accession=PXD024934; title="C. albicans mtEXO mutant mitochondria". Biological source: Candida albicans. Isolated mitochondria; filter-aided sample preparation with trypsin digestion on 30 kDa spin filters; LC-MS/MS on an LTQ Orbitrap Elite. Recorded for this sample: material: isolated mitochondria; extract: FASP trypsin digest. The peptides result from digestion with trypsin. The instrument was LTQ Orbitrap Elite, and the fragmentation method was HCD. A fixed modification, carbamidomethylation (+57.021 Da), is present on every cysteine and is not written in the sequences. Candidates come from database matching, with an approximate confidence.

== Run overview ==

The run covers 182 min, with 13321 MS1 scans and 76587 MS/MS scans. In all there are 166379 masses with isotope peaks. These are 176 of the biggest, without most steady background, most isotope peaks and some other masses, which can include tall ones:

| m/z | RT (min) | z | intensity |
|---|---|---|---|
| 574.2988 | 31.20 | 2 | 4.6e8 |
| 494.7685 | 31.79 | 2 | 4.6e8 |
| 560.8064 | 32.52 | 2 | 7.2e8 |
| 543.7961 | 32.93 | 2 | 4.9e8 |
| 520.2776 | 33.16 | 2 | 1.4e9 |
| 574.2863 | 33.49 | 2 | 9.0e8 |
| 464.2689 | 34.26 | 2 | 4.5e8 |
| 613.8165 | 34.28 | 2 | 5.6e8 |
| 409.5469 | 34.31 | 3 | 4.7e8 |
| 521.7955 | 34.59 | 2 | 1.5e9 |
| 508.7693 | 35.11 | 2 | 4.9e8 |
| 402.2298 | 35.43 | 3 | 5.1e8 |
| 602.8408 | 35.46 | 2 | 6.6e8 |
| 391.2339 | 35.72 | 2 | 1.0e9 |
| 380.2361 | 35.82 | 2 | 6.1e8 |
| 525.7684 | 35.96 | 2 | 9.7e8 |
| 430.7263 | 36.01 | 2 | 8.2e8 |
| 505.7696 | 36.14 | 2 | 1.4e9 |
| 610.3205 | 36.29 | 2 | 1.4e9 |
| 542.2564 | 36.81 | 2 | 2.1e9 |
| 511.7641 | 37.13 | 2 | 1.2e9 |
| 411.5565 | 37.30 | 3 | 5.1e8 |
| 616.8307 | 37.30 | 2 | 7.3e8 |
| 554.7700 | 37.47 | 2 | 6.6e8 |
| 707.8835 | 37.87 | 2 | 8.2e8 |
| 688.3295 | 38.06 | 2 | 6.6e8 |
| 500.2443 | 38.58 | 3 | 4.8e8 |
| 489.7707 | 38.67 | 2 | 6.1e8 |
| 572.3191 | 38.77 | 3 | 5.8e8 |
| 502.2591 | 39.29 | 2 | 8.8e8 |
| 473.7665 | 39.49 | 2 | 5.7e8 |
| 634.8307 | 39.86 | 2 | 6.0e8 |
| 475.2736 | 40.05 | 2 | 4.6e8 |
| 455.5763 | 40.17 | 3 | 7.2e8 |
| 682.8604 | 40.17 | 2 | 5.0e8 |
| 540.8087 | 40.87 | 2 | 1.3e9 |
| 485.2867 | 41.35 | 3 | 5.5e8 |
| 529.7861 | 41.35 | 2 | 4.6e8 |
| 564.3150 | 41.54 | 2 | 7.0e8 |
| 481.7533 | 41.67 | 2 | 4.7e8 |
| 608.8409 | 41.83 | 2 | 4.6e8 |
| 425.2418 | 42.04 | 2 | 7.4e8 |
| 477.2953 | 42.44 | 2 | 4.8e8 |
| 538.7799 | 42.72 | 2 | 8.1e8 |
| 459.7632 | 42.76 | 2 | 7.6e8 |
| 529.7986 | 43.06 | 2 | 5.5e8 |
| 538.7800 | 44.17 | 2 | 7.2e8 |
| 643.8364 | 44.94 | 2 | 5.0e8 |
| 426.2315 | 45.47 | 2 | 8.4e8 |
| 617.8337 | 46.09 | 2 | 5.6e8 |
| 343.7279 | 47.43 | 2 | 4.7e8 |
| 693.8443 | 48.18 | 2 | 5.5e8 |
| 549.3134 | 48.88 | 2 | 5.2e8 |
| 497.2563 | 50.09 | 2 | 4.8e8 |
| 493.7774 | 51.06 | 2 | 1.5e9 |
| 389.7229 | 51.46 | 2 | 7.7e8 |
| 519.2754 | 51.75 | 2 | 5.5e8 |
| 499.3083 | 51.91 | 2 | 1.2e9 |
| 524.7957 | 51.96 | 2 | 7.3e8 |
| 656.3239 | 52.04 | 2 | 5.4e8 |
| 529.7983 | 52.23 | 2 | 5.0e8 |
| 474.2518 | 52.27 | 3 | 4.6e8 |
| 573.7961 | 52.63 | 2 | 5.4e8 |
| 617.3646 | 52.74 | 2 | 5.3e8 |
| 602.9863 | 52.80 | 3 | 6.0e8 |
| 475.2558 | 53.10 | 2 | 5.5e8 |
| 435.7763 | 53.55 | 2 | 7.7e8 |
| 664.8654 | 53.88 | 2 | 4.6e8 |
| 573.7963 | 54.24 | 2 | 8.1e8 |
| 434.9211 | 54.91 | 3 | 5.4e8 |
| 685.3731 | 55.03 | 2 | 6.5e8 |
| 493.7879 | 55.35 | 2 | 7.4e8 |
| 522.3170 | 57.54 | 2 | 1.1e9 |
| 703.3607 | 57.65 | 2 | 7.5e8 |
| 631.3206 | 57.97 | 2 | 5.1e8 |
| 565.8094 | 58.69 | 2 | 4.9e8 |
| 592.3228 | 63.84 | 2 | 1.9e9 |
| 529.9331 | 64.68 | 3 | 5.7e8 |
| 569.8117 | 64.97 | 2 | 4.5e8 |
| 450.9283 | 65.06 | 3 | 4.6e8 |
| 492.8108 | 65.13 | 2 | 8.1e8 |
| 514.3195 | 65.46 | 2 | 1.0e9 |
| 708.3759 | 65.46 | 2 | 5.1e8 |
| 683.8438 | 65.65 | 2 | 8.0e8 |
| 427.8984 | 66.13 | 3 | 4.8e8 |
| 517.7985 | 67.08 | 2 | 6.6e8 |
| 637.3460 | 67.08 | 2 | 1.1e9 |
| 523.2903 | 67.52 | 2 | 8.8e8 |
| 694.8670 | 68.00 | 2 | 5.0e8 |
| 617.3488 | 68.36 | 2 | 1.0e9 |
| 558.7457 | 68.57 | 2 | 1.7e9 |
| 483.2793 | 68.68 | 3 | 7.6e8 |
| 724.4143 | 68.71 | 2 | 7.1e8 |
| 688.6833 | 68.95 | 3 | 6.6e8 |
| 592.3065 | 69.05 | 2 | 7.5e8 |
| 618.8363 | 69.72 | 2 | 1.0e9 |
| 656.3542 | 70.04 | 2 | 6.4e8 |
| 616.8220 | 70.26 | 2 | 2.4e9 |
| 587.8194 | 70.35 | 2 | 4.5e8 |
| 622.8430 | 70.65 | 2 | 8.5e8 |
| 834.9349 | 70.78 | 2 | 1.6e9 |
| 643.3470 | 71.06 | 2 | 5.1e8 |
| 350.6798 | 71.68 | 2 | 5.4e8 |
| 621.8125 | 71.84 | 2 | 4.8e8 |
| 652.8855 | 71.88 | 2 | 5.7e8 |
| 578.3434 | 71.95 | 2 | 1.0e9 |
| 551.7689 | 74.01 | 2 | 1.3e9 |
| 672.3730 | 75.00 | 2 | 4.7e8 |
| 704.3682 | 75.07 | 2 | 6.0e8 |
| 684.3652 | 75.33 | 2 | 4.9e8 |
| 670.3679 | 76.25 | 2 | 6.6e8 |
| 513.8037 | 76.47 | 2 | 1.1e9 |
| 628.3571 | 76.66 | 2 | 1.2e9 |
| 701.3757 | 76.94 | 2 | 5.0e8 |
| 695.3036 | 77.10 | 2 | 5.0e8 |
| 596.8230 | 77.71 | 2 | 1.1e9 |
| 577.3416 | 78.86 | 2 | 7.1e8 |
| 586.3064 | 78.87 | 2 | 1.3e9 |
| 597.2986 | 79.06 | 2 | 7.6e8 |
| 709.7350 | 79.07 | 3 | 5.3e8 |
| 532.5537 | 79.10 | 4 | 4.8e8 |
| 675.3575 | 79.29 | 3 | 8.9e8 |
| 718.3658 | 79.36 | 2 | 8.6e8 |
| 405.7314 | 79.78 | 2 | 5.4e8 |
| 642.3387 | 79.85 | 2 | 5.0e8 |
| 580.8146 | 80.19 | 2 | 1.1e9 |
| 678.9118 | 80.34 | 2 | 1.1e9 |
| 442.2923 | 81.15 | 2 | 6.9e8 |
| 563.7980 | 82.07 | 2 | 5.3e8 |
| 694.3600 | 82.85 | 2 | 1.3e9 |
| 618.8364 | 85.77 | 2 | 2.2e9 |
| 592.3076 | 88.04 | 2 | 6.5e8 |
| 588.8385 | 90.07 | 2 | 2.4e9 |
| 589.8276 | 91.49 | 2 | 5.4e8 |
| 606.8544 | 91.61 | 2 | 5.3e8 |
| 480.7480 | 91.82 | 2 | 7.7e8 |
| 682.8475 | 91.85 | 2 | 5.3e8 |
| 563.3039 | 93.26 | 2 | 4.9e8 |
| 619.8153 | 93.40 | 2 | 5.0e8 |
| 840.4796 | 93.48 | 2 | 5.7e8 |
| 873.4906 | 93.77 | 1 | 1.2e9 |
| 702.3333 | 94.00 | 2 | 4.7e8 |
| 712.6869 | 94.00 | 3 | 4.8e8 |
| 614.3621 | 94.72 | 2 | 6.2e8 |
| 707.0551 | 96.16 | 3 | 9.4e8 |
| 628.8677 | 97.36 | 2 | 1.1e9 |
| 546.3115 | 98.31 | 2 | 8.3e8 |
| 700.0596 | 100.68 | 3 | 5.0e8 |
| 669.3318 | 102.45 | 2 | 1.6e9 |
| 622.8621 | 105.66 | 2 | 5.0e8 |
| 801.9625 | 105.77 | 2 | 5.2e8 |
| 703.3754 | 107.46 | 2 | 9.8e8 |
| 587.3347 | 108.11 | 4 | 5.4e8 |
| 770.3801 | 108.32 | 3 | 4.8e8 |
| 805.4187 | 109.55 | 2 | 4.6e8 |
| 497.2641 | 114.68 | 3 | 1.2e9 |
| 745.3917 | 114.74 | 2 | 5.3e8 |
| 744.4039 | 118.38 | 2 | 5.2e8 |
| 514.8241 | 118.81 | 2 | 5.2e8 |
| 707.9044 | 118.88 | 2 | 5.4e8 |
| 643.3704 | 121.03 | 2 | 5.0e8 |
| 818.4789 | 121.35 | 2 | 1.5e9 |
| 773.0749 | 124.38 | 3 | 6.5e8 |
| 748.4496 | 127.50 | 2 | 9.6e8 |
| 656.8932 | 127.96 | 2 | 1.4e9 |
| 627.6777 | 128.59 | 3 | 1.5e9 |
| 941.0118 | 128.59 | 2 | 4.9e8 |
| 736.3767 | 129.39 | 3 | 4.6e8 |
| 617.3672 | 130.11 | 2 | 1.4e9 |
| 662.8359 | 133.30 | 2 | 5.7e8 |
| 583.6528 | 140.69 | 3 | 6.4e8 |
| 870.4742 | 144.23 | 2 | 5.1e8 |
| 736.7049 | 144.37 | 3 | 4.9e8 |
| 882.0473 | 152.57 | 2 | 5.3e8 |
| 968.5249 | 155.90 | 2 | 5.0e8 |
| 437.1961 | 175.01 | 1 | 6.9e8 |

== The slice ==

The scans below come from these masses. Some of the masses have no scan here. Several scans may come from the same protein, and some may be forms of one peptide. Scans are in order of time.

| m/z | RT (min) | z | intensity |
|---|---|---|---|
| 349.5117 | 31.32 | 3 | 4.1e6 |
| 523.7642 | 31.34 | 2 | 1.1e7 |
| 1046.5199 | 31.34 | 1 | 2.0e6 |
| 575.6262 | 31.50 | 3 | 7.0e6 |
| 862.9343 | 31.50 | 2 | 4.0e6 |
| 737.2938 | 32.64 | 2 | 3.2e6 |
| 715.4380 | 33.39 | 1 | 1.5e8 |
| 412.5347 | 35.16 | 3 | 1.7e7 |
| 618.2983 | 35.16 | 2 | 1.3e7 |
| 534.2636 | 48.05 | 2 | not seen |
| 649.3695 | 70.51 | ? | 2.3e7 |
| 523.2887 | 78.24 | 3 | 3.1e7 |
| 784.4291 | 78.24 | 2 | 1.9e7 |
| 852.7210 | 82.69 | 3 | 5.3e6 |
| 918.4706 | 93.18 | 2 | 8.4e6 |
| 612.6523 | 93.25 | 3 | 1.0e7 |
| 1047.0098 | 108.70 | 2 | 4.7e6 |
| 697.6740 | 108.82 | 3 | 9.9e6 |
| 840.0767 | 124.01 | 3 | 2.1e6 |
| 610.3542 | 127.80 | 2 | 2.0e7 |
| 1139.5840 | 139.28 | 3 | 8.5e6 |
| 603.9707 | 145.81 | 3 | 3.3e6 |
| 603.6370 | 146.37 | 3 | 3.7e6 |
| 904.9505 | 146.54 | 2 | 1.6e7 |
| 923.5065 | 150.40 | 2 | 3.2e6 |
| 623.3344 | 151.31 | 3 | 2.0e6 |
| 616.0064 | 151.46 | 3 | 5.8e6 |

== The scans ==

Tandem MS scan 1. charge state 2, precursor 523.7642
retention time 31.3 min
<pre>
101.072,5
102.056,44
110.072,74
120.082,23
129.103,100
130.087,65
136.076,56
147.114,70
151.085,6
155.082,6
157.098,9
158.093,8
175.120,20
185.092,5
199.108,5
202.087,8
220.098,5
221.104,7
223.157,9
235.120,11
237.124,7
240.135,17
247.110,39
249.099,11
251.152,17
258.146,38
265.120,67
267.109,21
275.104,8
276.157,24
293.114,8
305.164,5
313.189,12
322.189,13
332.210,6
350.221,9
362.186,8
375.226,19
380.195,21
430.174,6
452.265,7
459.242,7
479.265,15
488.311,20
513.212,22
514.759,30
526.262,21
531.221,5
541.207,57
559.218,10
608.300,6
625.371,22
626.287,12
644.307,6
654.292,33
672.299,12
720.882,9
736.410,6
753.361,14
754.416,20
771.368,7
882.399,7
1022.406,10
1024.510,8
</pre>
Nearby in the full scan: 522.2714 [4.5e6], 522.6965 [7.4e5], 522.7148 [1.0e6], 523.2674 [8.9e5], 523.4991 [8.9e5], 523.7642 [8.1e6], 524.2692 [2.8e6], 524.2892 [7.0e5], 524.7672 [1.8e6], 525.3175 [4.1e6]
Likeliest peptide: EYEHLVEK
Match confidence: 99%
From: serine C-palmitoyltransferase (LCB2, Q5AKV0)
Peak identities: 129.103 (y1-H2O), 110.072 (imm. H), 147.114 (y1), 265.120 (a2), 130.087 (y1-NH3), 541.207 (b4-H2O), 136.076 (imm. Y), 102.056 (a1), 258.146 (y2-H2O), 654.292 (b5-H2O), 514.759 (precursor-H2O 2+), 276.157 (y2), 625.371 (y5), 380.195 (int(EHL)), 267.109 (int(EH)), 754.416 (y6), 488.311 (y4), 375.226 (y3), 251.152 (int(HL)), 479.265 (int(EHLV)), 753.361 (b6-H2O), 313.189 (y5 2+), 672.299 (b5), 249.099 (int(EH-H2O)), 559.218 (b4), 350.221 (int(HLV)), 223.157 (int(HL-CO)), 293.114 (b2), 362.186 (int(EHL-H2O)), 275.104 (b2-H2O), 459.242 (y7 2+), 771.368 (b6), 882.399 (b7-H2O), 430.174 (int(YEH)), 644.307 (a5), 531.221 (a4)

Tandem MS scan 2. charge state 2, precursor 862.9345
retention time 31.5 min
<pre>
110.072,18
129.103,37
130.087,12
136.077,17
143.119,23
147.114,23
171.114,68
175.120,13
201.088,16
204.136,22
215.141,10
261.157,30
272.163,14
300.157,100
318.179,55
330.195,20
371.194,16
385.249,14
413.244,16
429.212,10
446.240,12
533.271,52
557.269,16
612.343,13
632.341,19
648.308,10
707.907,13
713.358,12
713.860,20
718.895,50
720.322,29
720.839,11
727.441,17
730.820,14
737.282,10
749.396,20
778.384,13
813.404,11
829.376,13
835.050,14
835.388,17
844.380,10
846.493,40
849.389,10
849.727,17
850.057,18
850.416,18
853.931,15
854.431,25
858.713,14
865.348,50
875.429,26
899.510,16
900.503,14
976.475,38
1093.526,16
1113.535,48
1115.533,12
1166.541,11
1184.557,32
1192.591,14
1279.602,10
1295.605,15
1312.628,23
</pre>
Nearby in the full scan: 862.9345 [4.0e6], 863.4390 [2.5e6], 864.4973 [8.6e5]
Likeliest peptide: VAEIQAHTNEVSQGGGK
Match confidence: 99%
From: Phosphate:H+ symporter (FOB64_005611, A0A8H6F018)
Peak identities: 300.157 (b3), 171.114 (b2), 318.179 (y4), 533.271 (y6), 1113.535 (y11), 976.475 (y10), 129.103 (y1-H2O), 1184.557 (y12), 261.157 (y3), 875.429 (y9), 854.431 (precursor-NH3 2+), 147.114 (y1), 1312.628 (y13), 143.119 (a2), 204.136 (y2), 713.860 (y14 2+ isotope), 749.396 (b7), 632.341 (y7), 110.072 (imm. H), 413.244 (b4), 1093.526 (b10), 371.194 (int(EIQ)), 557.269 (y11 2+), 201.088 (int(AE)), 853.931 (precursor-H2O 2+), 1295.605 (y13-NH3), 385.249 (a4), 1192.591 (b11), 272.163 (a3), 612.343 (b6), 713.358 (y14 2+), 130.087 (y1-NH3), 446.240 (y5), 813.404 (y16 2+), 429.212 (y5-NH3), 648.308 (y13-NH3 2+)

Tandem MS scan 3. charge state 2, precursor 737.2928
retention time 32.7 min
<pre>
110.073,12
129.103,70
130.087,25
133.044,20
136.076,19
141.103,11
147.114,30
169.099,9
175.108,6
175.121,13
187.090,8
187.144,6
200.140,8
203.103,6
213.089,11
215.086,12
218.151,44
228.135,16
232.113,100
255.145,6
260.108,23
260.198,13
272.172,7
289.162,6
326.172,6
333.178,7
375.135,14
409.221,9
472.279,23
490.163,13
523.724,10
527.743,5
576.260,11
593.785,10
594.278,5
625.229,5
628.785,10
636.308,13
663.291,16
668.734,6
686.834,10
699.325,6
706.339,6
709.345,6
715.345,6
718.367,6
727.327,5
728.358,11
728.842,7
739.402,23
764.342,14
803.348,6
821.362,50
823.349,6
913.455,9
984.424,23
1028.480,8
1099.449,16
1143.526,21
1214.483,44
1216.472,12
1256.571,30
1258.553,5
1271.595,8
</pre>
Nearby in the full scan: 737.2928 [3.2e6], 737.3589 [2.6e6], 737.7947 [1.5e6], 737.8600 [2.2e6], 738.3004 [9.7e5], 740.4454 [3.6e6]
Likeliest peptide: CVDDYGTSGCSPR
Match confidence: 99%
From: serine C-palmitoyltransferase (LCB2, Q5AKV0)
Peak identities: 232.113 (a2), 821.362 (y8), 1214.483 (y11), 984.424 (y9), 260.108 (b2), 133.044 (a1), 136.076 (imm. Y), 663.291 (y6), 1099.449 (y10), 764.342 (y7), 375.135 (b3), 490.163 (b4), 175.121 (y1), 576.260 (y5), 272.172 (y2), 255.145 (y2-NH3), 803.348 (y8-H2O)

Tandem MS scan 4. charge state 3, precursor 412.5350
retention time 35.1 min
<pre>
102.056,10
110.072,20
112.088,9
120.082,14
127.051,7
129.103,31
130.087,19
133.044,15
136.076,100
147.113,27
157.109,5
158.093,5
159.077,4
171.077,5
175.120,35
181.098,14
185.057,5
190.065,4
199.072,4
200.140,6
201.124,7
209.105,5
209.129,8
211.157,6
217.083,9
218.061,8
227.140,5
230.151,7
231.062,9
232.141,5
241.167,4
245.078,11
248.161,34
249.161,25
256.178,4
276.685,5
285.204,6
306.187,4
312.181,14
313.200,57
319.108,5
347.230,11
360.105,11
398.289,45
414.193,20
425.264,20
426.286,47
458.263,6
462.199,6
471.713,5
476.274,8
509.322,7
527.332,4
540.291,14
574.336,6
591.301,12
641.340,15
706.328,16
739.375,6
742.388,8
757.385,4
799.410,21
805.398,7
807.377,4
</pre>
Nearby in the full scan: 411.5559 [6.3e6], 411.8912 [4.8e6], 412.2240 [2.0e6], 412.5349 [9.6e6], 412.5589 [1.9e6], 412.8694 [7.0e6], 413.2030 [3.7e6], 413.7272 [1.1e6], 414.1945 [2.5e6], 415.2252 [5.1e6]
Likeliest peptide: LYCGTTDLHR
Match confidence: 99%
From: serine C-palmitoyltransferase (LCB2, Q5AKV0)
Peak identities: 136.076 (imm. Y), 175.120 (y1), 249.161 (a2), 799.410 (y7), 425.264 (y3), 110.072 (imm. H), 133.044 (imm. C(cam)), 641.340 (y5), 540.291 (y4), 312.181 (y2), 112.088 (imm. R-NH3), 742.388 (y6), 158.093 (y1-NH3), 319.108 (int(CGT)), 471.713 (y8-NH3 2+), 157.109 (y1-H2O)

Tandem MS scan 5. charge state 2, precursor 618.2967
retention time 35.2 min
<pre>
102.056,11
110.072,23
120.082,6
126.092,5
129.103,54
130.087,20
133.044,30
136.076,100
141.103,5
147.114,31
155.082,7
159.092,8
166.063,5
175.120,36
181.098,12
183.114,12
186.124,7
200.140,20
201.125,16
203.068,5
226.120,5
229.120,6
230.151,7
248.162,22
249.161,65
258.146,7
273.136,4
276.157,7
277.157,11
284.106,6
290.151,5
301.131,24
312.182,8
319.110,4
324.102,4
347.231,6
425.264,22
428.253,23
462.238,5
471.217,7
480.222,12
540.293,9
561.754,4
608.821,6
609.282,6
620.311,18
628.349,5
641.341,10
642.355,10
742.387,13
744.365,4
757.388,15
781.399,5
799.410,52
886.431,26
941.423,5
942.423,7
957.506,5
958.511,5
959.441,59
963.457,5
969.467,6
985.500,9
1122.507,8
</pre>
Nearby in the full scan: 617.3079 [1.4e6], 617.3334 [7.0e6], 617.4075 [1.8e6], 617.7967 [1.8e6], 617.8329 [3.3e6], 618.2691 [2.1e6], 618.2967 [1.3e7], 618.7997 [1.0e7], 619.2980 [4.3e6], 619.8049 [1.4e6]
The same neutral mass as scan 4, at another charge and at about the same time. Shared peaks include scan 4's y1, y2, y3, y4, y5, y6 and y7.
Likeliest peptide: LYCGTTDLHR
Match confidence: 99%
From: serine C-palmitoyltransferase (LCB2, Q5AKV0)
Peak identities: 136.076 (imm. Y), 249.161 (a2), 959.441 (y8), 799.410 (y7), 175.120 (y1), 133.044 (imm. C(cam)), 110.072 (imm. H), 425.264 (y3), 201.125 (int(DL-CO)), 742.387 (y6), 480.222 (y8 2+), 277.157 (b2), 641.341 (y5), 540.293 (y4), 312.182 (y2), 1122.507 (y9), 942.423 (y8-NH3), 471.217 (y8-H2O 2+), 229.120 (int(DL)), 781.399 (y7-H2O), 941.423 (y8-H2O), 324.102 (int(YC)), 319.110 (int(CGT)), 561.754 (y9 2+)

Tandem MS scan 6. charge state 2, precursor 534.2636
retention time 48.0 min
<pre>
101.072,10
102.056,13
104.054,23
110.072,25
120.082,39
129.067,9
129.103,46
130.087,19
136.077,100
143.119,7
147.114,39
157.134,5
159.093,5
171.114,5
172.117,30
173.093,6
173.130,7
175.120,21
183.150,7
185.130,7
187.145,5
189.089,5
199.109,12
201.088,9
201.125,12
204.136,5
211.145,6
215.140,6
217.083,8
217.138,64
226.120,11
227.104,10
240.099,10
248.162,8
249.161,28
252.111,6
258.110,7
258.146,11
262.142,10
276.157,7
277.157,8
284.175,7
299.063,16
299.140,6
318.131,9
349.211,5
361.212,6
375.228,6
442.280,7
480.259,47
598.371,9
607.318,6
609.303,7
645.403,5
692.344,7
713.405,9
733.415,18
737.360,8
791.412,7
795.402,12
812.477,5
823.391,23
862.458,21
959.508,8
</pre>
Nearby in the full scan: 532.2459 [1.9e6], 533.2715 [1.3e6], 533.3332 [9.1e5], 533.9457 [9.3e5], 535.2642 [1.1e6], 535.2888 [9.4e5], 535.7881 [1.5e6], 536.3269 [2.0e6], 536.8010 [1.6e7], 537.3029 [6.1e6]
Likeliest peptide: MISETMVEK
Match confidence: 99%
From: serine C-palmitoyltransferase (LCB2, Q5AKV0)
Peak identities: 217.138 (a2), 129.103 (y1-H2O), 147.114 (y1), 104.054 (imm. M), 823.391 (y7), 130.087 (y1-NH3), 102.056 (imm. E), 258.146 (y2-H2O), 318.131 (int(SET)), 276.157 (y2), 375.228 (y3), 607.318 (y5)

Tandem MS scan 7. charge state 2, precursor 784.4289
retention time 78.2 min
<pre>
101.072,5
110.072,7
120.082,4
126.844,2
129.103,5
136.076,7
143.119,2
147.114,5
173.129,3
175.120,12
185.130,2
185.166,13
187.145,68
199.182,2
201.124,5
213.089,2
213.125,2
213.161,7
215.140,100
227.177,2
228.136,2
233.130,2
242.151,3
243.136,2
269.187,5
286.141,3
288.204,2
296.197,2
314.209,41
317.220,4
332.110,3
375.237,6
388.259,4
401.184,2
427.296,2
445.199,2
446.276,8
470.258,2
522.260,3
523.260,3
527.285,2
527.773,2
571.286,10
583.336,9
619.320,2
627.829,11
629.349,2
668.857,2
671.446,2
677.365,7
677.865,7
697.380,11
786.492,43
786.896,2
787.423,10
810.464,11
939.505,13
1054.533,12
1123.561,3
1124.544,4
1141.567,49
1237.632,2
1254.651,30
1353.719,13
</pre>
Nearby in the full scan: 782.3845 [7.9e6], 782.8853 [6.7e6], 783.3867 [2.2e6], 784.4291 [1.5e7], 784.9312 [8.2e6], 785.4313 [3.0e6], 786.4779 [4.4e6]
Likeliest peptide: TLVISDELNHASIR
Match confidence: 99%
From: serine C-palmitoyltransferase (LCB2, Q5AKV0)
Peak identities: 215.140 (b2), 187.145 (a2), 1141.567 (y10), 314.209 (b3), 1254.651 (y11), 185.166 (int(LV-CO)), 1353.719 (y12), 939.505 (y8), 1054.533 (y9), 175.120 (y1), 697.380 (y6), 627.829 (y11 2+), 810.464 (y7), 571.286 (y10 2+), 583.336 (y5), 446.276 (y4), 213.161 (int(LV)), 677.865 (y12 2+ isotope), 677.365 (y12 2+), 110.072 (imm. H), 375.237 (y3), 201.124 (int(IS)), 1124.544 (y10-NH3), 173.129 (int(IS-CO)), 1123.561 (y10-H2O), 332.110 (int(SDE)), 1237.632 (y11-NH3), 470.258 (y8 2+), 288.204 (y2), 228.136 (int(LN)), 619.320 (y11-NH3 2+), 445.199 (int(ISDE)), 427.296 (b4), 527.773 (y9 2+), 668.857 (y12-NH3 2+), 296.197 (b3-H2O), 243.136 (int(EL)), 629.349 (b6)

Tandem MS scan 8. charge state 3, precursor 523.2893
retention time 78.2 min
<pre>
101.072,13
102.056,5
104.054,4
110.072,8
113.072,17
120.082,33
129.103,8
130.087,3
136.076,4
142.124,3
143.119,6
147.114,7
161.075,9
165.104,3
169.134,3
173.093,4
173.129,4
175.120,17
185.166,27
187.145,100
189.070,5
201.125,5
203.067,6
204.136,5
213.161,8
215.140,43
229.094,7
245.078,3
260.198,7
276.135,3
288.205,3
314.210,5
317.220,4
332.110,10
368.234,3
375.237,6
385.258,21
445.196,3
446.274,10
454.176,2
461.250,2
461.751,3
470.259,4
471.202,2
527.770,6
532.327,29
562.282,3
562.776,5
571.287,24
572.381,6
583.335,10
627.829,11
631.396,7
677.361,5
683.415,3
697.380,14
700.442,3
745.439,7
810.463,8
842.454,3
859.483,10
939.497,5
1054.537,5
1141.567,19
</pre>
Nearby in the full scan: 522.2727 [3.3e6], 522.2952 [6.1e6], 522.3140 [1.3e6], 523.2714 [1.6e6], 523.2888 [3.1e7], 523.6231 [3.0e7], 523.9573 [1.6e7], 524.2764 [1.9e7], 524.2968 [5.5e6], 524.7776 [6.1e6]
The same neutral mass as scan 7, in a different charge state and at about the same time. Recurring here: scan 7's y7, y8 2+, y9, y9 2+, y10, y10 2+, y11 2+ and y12 2+.
Likeliest peptide: TLVISDELNHASIR
Match confidence: 99%
From: serine C-palmitoyltransferase (LCB2, Q5AKV0)
Peak identities: 187.145 (a2), 215.140 (b2), 185.166 (int(LV-CO)), 571.287 (y10 2+), 1141.567 (y10), 175.120 (y1), 697.380 (y6), 627.829 (y11 2+), 446.274 (y4), 583.335 (y5), 332.110 (int(SDE)), 110.072 (imm. H), 213.161 (int(LV)), 810.463 (y7), 527.770 (y9 2+), 203.067 (int(SD)), 375.237 (y3), 201.125 (int(IS)), 1054.537 (y9), 314.210 (b3), 102.056 (imm. E), 562.776 (y10-NH3 2+), 677.361 (y12 2+), 173.129 (int(IS-CO)), 470.259 (y8 2+), 445.196 (int(ISDE)), 245.078 (int(DE)), 562.282 (y10-H2O 2+), 288.205 (y2), 461.751 (y8-H2O 2+ isotope), 461.250 (y8-H2O 2+)
Looks chimeric with: GMNNVFPIR (2+), giving 189.070 (b2), 385.258 (y3), 532.327 (y4), 631.396 (y5), 745.439 (y6), 859.483 (y7)

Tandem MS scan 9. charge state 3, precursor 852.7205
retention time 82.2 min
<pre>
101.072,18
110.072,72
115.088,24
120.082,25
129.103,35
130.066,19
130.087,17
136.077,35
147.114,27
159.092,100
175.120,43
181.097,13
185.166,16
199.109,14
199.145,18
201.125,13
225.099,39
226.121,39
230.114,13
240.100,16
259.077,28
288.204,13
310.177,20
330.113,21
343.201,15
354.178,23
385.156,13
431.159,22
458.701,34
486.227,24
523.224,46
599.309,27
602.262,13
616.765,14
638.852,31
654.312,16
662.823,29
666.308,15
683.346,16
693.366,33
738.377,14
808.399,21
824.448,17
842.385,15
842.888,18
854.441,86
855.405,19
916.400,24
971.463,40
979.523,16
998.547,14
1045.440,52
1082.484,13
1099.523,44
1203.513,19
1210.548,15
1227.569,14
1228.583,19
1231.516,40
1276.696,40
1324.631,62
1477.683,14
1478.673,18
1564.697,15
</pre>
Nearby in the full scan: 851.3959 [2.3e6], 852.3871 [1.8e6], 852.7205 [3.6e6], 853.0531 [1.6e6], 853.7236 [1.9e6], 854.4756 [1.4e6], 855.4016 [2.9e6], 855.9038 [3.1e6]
Likeliest peptide: no reliable match

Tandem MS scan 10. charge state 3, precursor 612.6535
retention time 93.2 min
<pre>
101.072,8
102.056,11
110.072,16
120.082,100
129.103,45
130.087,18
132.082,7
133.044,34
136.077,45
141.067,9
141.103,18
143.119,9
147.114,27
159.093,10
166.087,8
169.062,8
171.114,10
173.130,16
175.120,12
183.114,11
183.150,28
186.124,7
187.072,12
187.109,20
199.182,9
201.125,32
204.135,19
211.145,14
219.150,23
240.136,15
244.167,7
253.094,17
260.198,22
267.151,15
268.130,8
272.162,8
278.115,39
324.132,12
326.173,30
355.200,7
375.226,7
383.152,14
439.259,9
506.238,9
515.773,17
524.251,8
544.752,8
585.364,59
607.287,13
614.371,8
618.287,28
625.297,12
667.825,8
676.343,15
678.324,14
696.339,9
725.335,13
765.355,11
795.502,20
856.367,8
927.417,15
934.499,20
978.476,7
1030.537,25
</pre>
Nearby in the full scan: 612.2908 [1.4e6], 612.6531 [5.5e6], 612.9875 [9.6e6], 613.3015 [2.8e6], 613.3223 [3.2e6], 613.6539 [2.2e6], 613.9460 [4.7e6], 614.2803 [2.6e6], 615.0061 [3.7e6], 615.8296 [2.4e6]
Likeliest peptide: DHASLTACANPIPLDLK
Match confidence: 99%
From: Thioredoxin peroxidase (AHP1, Q5AF44)
Peak identities: 585.364 (y5), 129.103 (y1-H2O), 133.044 (imm. C(cam)), 326.173 (int(PLD)), 147.114 (y1), 260.198 (y2), 795.502 (y7), 130.087 (y1-NH3), 253.094 (b2), 110.072 (imm. H), 678.324 (b7-H2O), 607.287 (b6-H2O), 324.132 (b3), 625.297 (b6), 696.339 (b7), 506.238 (b5-H2O), 439.259 (int(IPLD)), 524.251 (b5), 272.162 (int(ASL)), 856.367 (b8), 375.226 (y3)

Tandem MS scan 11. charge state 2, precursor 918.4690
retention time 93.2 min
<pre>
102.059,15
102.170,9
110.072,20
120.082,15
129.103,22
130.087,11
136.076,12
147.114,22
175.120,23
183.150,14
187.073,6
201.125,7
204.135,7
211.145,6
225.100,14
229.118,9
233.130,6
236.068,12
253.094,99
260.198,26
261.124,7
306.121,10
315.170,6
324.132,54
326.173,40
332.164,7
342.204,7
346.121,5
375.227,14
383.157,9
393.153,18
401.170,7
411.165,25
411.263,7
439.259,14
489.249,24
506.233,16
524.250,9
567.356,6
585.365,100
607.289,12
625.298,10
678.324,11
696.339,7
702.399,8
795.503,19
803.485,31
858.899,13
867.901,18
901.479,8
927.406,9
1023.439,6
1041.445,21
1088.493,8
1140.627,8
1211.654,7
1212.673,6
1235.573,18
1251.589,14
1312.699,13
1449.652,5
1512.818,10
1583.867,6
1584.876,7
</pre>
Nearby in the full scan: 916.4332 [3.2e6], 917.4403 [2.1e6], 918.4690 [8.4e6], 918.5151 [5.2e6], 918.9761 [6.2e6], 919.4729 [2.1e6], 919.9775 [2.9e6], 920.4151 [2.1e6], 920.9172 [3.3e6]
Same neutral mass as scan 10, in a different charge state and at about the same time. Shared peaks include that scan's b5, b6, b7, y1, y2, y3, y5 and y7.
Likeliest peptide: DHASLTACANPIPLDLK
Match confidence: 90%
From: Thioredoxin peroxidase (AHP1, Q5AF44)
Peak identities: 585.365 (y5), 253.094 (b2), 324.132 (b3), 326.173 (int(PLD)), 260.198 (y2), 411.165 (b4), 129.103 (y1-H2O), 147.114 (y1), 1041.445 (b10), 110.072 (imm. H), 795.503 (y7), 393.153 (b4-H2O), 1251.589 (b12), 439.259 (int(IPLD)), 375.227 (y3), 225.100 (a2), 183.150 (int(PI-CO)), 1312.699 (y12), 607.289 (b6-H2O), 678.324 (b7-H2O), 130.087 (y1-NH3), 1512.818 (y14), 625.298 (b6), 306.121 (b3-H2O), 927.406 (b9), 524.250 (b5), 229.118 (int(LD)), 1211.654 (y11), 201.125 (int(SL)), 696.339 (b7), 342.204 (int(LDL)), 1584.876 (y15 isotope), 211.145 (int(PI)), 1583.867 (y15), 1023.439 (b10-H2O), 567.356 (y5-H2O), 346.121 (int(CAN))

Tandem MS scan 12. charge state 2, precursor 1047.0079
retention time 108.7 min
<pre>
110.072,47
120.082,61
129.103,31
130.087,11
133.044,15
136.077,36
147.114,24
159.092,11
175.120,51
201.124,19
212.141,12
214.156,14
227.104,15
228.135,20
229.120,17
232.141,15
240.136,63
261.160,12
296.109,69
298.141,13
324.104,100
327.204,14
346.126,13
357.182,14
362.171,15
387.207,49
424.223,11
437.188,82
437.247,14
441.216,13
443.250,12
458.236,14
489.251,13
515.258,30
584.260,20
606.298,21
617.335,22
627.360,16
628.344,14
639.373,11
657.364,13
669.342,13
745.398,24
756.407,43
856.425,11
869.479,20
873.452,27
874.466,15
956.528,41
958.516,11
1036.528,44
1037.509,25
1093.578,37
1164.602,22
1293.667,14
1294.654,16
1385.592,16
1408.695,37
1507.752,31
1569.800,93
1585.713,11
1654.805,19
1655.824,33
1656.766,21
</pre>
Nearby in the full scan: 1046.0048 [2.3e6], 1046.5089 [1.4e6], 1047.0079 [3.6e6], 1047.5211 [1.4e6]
Likeliest peptide: CYLFVDEAHSIGALGPEGR isolated at M+2
Match confidence: 99%
From: serine C-palmitoyltransferase (LCB2, Q5AKV0)
Peak identities: 324.104 (b2), 437.188 (b3), 296.109 (a2), 120.082 (imm. F), 175.120 (y1), 110.072 (imm. H), 756.407 (y8), 956.528 (y10), 1408.695 (y14), 1093.578 (y11), 136.077 (imm. Y), 1507.752 (y15), 515.258 (y5), 1037.509 (precursor-NH3 2+), 1164.602 (y12), 869.479 (y9), 584.260 (b4), 1654.805 (y16), 201.124 (int(SI)), 133.044 (a1), 362.171 (int(FVD)), 227.104 (int(PE)), 232.141 (y2), 1293.667 (y13), 458.236 (y4), 628.344 (y6), 441.216 (y4-NH3), 261.160 (int(LF)), 424.223 (int(YLF))

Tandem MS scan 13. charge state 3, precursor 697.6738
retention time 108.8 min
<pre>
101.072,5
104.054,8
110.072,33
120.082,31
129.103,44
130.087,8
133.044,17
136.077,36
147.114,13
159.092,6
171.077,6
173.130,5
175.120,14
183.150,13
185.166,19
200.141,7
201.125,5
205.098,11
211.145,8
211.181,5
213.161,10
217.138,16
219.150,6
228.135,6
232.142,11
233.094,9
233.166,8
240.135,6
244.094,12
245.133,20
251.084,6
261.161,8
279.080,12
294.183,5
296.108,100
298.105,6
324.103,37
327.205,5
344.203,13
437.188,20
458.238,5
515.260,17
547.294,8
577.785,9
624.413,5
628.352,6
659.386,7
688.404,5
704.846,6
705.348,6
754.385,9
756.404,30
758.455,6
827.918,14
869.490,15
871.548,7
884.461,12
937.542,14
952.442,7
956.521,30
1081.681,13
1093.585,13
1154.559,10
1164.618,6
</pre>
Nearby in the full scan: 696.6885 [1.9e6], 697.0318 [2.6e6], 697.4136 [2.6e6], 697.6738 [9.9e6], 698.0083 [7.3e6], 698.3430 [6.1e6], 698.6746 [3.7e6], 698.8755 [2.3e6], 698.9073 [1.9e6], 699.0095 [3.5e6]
Likeliest peptide: CYLFVDEAHSIGALGPEGR
Match confidence: 99%
From: serine C-palmitoyltransferase (LCB2, Q5AKV0)
Peak identities: 296.108 (a2), 324.103 (b2), 136.077 (imm. Y), 110.072 (imm. H), 120.082 (imm. F), 756.404 (y8), 956.521 (y10), 437.188 (b3), 515.260 (y5), 133.044 (a1), 869.490 (y9), 827.918 (y16 2+), 175.120 (y1), 1093.585 (y11), 884.461 (y17 2+), 232.142 (y2), 754.385 (y15 2+), 547.294 (y11 2+), 261.161 (int(LF)), 233.166 (int(LF-CO)), 705.348 (y14 2+ isotope), 1164.618 (y12), 704.846 (y14 2+), 201.125 (int(SI)), 173.130 (int(SI-CO)), 458.238 (y4)

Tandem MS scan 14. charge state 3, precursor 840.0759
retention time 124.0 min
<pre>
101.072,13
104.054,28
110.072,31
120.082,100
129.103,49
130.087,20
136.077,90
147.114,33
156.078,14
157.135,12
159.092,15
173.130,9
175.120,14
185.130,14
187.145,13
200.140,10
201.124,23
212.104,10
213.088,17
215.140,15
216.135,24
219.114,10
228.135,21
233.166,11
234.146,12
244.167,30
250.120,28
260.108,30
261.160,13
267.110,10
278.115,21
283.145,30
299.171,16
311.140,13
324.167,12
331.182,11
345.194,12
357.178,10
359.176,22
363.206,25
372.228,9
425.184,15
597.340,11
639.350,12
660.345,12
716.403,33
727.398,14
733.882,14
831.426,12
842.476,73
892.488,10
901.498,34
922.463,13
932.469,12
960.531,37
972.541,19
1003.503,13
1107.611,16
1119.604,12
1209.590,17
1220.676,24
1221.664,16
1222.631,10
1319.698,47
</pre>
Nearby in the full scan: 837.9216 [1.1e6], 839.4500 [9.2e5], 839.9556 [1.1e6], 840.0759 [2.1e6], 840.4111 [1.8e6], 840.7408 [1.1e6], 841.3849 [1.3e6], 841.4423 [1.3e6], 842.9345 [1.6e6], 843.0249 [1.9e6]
Likeliest peptide: ALGYTDEENYVIFATDPNASISK
Match confidence: 90%
From: Thioredoxin peroxidase (AHP1, Q5AF44)
Peak identities: 120.082 (imm. F), 136.077 (imm. Y), 129.103 (y1-H2O), 716.403 (y7), 147.114 (y1), 216.135 (y2-H2O), 130.087 (y1-NH3), 185.130 (b2), 1003.503 (y10), 234.146 (y2), 831.426 (y8), 932.469 (y9), 157.135 (a2)

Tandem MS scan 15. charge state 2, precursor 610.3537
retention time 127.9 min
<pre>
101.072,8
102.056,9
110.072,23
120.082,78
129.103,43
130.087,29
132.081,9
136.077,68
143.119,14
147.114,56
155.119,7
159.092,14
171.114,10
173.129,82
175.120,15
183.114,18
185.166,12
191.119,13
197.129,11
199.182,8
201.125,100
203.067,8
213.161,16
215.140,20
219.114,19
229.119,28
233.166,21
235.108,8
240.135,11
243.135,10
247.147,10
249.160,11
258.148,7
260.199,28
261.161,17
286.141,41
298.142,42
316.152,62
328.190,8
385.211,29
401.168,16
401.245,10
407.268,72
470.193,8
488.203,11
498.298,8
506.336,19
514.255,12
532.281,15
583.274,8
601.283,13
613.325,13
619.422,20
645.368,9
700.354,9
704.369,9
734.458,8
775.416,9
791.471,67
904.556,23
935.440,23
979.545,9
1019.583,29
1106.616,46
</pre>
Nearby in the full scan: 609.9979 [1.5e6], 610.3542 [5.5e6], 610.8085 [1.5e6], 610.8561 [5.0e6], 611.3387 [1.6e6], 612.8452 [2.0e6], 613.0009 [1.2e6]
Likeliest peptide: ISDIGDLVFLK
Match confidence: 99%
From: serine C-palmitoyltransferase (LCB2, Q5AKV0)
Peak identities: 201.125 (b2), 173.129 (a2), 120.082 (imm. F), 407.268 (y3), 791.471 (y7), 316.152 (b3), 147.114 (y1), 1106.616 (y10), 129.103 (y1-H2O), 298.142 (b3-H2O), 286.141 (int(DIG)), 385.211 (int(GDLV)), 130.087 (y1-NH3), 1019.583 (y9), 229.119 (int(DI)), 260.199 (y2), 904.556 (y8), 233.166 (int(FL-CO)), 619.422 (y5), 506.336 (y4), 183.114 (b2-H2O), 261.161 (int(FL)), 213.161 (int(LV)), 401.168 (int(DIGD)), 143.119 (int(IG-CO)), 601.283 (b6), 185.166 (int(LV-CO)), 247.147 (int(VF)), 171.114 (int(IG)), 328.190 (int(DLV)), 203.067 (int(SD)), 583.274 (b6-H2O)

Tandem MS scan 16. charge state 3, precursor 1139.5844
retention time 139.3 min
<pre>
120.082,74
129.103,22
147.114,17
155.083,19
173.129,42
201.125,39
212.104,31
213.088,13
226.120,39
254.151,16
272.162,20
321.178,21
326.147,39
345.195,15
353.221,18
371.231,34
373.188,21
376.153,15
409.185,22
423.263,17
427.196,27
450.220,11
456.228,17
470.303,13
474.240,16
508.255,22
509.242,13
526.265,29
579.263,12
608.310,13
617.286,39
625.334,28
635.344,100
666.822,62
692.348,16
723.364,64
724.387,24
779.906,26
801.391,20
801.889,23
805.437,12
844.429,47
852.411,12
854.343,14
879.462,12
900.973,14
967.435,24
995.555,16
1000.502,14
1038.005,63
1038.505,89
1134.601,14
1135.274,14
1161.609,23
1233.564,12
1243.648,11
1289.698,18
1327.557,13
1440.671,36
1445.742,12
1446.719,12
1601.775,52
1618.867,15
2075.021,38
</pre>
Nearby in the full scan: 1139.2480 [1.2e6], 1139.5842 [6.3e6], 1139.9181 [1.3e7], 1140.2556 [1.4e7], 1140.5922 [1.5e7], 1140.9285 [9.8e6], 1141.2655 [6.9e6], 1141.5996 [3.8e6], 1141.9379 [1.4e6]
Likeliest peptide: SLFPNNTVVVTAVPGAFTPTCTEQHIPDYLK
Match confidence: 60%
From: Thioredoxin peroxidase (AHP1, Q5AF44), if the peptide is right
Peak identities: 635.344 (y5), 1038.505 (y18 2+ isotope), 120.082 (imm. F), 1038.005 (y18 2+), 1601.775 (y13), 173.129 (a2), 326.147 (int(PNN)), 201.125 (b2), 226.120 (int(PGA)), 2075.021 (y18), 371.231 (int(VVTA)), 526.265 (int(PNNTV)), 625.334 (int(PNNTVV)), 427.196 (int(PNNT)), 801.889 (y13 2+ isotope), 508.255 (int(EQHI)), 129.103 (y1-H2O), 373.188 (int(PGAF)), 272.162 (int(VTA)), 801.391 (y13 2+), 423.263 (y3), 147.114 (y1), 254.151 (int(VPG)), 474.240 (int(PGAFT)), 376.153 (int(PDY)), 1243.648 (y10)

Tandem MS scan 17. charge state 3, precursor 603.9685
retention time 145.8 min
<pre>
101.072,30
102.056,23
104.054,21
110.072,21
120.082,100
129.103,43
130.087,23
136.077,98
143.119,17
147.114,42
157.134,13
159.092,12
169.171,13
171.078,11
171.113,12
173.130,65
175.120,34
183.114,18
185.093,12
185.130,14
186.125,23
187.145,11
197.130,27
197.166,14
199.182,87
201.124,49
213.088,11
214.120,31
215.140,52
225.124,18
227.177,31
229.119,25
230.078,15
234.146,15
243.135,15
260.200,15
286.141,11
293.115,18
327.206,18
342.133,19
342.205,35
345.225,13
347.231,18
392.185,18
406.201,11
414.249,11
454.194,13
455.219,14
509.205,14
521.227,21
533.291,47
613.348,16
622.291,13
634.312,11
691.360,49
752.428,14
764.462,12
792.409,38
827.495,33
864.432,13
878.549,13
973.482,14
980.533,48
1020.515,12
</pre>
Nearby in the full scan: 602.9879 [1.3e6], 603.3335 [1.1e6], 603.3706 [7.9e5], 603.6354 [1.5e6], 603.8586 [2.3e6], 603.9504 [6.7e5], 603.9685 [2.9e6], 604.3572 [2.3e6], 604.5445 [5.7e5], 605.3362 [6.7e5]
Likeliest peptide: ELGDGFVADLTSAGMGLR isolated at M+1
Match confidence: 90%
From: Thioredoxin peroxidase (AHP1, Q5AF44)
Peak identities: 120.082 (imm. F), 215.140 (a2), 691.360 (y7), 533.291 (y5), 792.409 (y8), 175.120 (y1), 102.056 (a1), 104.054 (imm. M), 225.124 (b2-H2O), 230.078 (int(GDG)), 243.135 (b2), 454.194 (b5-H2O), 345.225 (y3), 1020.515 (y10), 286.141 (int(LGD))

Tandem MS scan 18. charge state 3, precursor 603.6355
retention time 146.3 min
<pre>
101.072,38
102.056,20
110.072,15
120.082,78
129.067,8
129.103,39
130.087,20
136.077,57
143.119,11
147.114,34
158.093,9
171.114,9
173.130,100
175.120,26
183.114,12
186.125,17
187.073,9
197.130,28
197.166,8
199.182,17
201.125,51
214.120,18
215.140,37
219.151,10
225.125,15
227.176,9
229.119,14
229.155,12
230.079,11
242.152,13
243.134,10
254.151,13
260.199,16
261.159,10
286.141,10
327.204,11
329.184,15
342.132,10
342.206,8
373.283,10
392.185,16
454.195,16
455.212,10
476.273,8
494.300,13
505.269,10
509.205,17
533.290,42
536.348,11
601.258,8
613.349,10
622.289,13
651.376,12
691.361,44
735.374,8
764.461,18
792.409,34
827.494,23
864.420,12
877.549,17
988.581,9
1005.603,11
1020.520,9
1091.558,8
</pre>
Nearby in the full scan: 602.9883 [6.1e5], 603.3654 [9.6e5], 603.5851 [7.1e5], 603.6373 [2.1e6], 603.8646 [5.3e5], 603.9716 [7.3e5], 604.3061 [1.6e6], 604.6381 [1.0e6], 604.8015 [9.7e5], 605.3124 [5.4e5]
Likeliest peptide: ELGDGFVADLTSAGMGLR
Match confidence: 90%
From: Thioredoxin peroxidase (AHP1, Q5AF44)
Peak identities: 120.082 (imm. F), 691.361 (y7), 533.290 (y5), 215.140 (a2), 792.409 (y8), 175.120 (y1), 102.056 (a1), 454.195 (b5-H2O), 225.125 (b2-H2O), 230.079 (int(GDG)), 243.134 (b2), 286.141 (int(LGD)), 1020.520 (y10), 158.093 (y1-NH3), 476.273 (y4), 1091.558 (y11)

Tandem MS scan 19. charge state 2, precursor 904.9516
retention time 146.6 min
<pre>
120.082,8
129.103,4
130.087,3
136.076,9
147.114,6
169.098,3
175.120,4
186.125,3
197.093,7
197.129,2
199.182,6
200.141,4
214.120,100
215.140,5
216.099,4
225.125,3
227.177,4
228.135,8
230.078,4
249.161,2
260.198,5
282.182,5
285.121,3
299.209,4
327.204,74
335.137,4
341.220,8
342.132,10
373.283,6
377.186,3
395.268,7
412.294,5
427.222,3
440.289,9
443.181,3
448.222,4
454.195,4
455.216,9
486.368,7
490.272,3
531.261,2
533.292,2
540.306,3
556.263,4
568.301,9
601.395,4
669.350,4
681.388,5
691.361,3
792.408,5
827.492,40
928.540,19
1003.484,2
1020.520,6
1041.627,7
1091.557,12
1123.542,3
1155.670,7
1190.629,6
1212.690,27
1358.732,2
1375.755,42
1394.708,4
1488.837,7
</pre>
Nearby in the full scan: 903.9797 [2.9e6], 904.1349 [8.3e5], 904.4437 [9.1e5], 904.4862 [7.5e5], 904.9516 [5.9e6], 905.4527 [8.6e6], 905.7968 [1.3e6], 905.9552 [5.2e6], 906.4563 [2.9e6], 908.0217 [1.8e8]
Same neutral mass as scan 18, at another charge and at about the same time. Shared peaks include that scan's y1, y5, y7, y8, y10 and y11.
Likeliest peptide: ELGDGFVADLTSAGMGLR
Match confidence: 90%
From: Thioredoxin peroxidase (AHP1, Q5AF44)
Peak identities: 1091.557 (y11), 120.082 (imm. F), 1190.629 (y12), 1020.520 (y10), 215.140 (a2), 792.408 (y8), 454.195 (b5-H2O), 1394.708 (y14), 669.350 (y13 2+), 175.120 (y1), 225.125 (b2-H2O), 691.361 (y7), 533.292 (y5)

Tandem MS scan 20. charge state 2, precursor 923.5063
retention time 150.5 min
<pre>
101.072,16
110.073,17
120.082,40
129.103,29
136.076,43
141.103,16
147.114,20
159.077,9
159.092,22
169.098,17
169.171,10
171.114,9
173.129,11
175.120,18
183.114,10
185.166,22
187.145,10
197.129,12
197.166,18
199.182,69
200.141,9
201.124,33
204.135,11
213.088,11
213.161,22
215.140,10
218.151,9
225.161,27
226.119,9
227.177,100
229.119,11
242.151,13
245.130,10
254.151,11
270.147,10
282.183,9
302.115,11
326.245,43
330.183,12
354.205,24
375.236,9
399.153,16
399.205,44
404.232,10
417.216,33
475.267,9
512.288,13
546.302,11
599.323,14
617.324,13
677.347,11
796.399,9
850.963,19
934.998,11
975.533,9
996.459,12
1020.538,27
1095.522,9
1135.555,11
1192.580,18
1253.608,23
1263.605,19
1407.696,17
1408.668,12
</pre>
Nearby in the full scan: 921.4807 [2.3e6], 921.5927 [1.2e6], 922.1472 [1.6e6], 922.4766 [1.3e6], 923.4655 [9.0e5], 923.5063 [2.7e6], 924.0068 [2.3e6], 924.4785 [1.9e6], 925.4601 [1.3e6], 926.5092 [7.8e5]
Likeliest peptide: IIVLSANDPFVMAAWAK
Match confidence: 99%
From: Thioredoxin peroxidase (AHP1, Q5AF44)
Peak identities: 227.177 (b2), 199.182 (a2), 326.245 (b3), 120.082 (imm. F), 201.124 (y2-NH3), 129.103 (y1-H2O), 1020.538 (y9), 159.092 (imm. W), 147.114 (y1), 546.302 (y5), 677.347 (y6), 404.232 (y3), 218.151 (y2), 475.267 (y4), 200.141 (y2-H2O)

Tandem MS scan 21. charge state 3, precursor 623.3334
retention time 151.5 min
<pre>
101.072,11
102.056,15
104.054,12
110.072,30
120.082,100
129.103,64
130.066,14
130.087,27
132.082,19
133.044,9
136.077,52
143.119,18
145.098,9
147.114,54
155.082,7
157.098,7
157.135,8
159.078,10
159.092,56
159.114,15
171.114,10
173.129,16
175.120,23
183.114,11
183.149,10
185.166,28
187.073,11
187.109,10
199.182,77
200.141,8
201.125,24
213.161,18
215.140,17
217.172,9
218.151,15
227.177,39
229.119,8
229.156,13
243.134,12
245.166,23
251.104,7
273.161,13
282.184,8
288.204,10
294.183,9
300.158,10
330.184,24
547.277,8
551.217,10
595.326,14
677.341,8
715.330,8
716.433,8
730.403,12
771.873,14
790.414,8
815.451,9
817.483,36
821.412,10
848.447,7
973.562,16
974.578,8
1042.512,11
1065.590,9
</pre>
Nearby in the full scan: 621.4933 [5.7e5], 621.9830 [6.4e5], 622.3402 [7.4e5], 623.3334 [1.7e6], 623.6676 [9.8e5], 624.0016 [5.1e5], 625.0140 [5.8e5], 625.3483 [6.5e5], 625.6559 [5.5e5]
Likeliest peptide: IIVLSANDPFVMAAWAK and a sodium ion in place of a proton (+21.982 Da), position not fixed by the fragments
Match confidence: 40%
From: Thioredoxin peroxidase (AHP1, Q5AF44), if the peptide is right
Peak identities: 120.082 (imm. F), 199.182 (a2), 129.103 (y1-H2O), 159.092 (imm. W), 147.114 (y1), 227.177 (b2), 130.087 (y1-NH3), 201.125 (y2-NH3), 218.151 (y2), 771.873 (y14 2+), 104.054 (imm. M), 821.412 (y15 2+), 200.141 (y2-H2O), 715.330 (y13 2+), 677.341 (y6), 848.447 (b8)

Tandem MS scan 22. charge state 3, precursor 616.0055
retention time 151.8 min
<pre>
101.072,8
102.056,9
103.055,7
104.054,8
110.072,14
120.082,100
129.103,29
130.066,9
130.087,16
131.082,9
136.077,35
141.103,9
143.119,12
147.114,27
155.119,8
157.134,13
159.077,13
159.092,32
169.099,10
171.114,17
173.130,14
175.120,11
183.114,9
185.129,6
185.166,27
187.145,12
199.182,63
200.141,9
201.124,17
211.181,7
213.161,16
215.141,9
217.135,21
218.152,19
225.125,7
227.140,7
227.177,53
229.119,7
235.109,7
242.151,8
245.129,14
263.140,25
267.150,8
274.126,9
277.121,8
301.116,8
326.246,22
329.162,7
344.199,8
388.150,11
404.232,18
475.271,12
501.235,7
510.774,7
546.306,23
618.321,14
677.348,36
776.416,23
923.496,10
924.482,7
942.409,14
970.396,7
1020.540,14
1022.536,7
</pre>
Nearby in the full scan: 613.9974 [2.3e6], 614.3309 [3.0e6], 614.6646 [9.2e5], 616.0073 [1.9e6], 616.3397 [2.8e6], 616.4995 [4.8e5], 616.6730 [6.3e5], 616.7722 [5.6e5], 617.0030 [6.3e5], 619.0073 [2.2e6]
The same neutral mass as scan 20, at another charge. The peaks in common include scan 20's b3, y1, y2, y3, y4, y5, y6 and y9.
Likeliest peptide: IIVLSANDPFVMAAWAK
Match confidence: 99%
From: Thioredoxin peroxidase (AHP1, Q5AF44)
Peak identities: 120.082 (imm. F), 199.182 (a2), 227.177 (b2), 677.348 (y6), 159.092 (imm. W), 129.103 (y1-H2O), 185.166 (int(IV-CO)), 147.114 (y1), 776.416 (y7), 546.306 (y5), 326.246 (b3), 217.135 (int(PF-CO)), 218.152 (y2), 404.232 (y3), 201.124 (y2-NH3), 213.161 (int(IV)), 130.087 (y1-NH3), 245.129 (int(PF)), 1020.540 (y9), 159.077 (int(SA)), 475.271 (y4), 388.150 (int(SAND)), 200.141 (y2-H2O), 274.126 (int(MAA)), 131.082 (int(SA-CO)), 104.054 (imm. M), 344.199 (int(PFV)), 301.116 (int(AND)), 510.774 (y9 2+), 329.162 (int(AAW))

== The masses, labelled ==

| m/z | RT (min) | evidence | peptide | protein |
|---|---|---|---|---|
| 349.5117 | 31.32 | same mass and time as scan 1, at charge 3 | EYEHLVEK | LCB2 |
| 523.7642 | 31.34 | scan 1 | EYEHLVEK | LCB2 |
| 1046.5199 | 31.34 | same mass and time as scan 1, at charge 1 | EYEHLVEK | LCB2 |
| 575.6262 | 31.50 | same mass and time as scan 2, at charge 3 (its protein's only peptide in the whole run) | VAEIQAHTNEVSQGGGK | Phosphate:H+ symporter (A0A8H6F018) (rests on one peptide) |
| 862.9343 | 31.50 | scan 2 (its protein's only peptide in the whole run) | VAEIQAHTNEVSQGGGK | Phosphate:H+ symporter (A0A8H6F018) (rests on one peptide) |
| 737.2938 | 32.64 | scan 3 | CVDDYGTSGCSPR | LCB2 |
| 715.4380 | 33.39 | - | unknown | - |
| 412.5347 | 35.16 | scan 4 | LYCGTTDLHR | LCB2 |
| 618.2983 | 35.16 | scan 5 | LYCGTTDLHR | LCB2 |
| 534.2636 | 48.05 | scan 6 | MISETMVEK | LCB2 |
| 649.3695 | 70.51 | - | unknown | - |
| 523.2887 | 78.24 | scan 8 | TLVISDELNHASIR | LCB2 |
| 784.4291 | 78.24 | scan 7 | TLVISDELNHASIR | LCB2 |
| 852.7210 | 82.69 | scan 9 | unknown | - |
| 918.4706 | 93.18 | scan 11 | DHASLTACANPIPLDLK | AHP1 |
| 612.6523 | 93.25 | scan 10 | DHASLTACANPIPLDLK | AHP1 |
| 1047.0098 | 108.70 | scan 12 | CYLFVDEAHSIGALGPEGR isolated at M+2 | LCB2 |
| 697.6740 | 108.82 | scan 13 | CYLFVDEAHSIGALGPEGR | LCB2 |
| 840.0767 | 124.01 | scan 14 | ALGYTDEENYVIFATDPNASISK | AHP1 |
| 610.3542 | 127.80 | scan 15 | ISDIGDLVFLK | LCB2 |
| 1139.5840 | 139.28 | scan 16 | SLFPNNTVVVTAVPGAFTPTCTEQHIPDYLK (uncertain) | AHP1, if the peptide is right |
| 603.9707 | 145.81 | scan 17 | ELGDGFVADLTSAGMGLR isolated at M+1 | AHP1 |
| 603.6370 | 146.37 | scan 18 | ELGDGFVADLTSAGMGLR | AHP1 |
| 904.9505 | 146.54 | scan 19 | ELGDGFVADLTSAGMGLR | AHP1 |
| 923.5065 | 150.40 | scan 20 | IIVLSANDPFVMAAWAK | AHP1 |
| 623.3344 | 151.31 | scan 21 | IIVLSANDPFVMAAWAK + a sodium ion in place of a proton (+21.982 Da) (site open) (only a guess) | AHP1, if the peptide is right |
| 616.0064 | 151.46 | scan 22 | IIVLSANDPFVMAAWAK | AHP1 |

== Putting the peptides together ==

- Scans 1, 3, 4, 5, 6, 7, 8, 12, 13 and 15: 7 peptides of serine C-palmitoyltransferase (LCB2, Q5AKV0). These scans cover residues 1-9, 97-104, 189-211, 248-261, 333-351 and 522-532 of its 569 residues.
- Scans 10, 11, 14, 17, 18, 19, 20 and 22: 4 peptides of Thioredoxin peroxidase (AHP1, Q5AF44). These scans cover residues 20-36 and 80-137 of its 176 residues. Scans 16 and 21 may belong here too.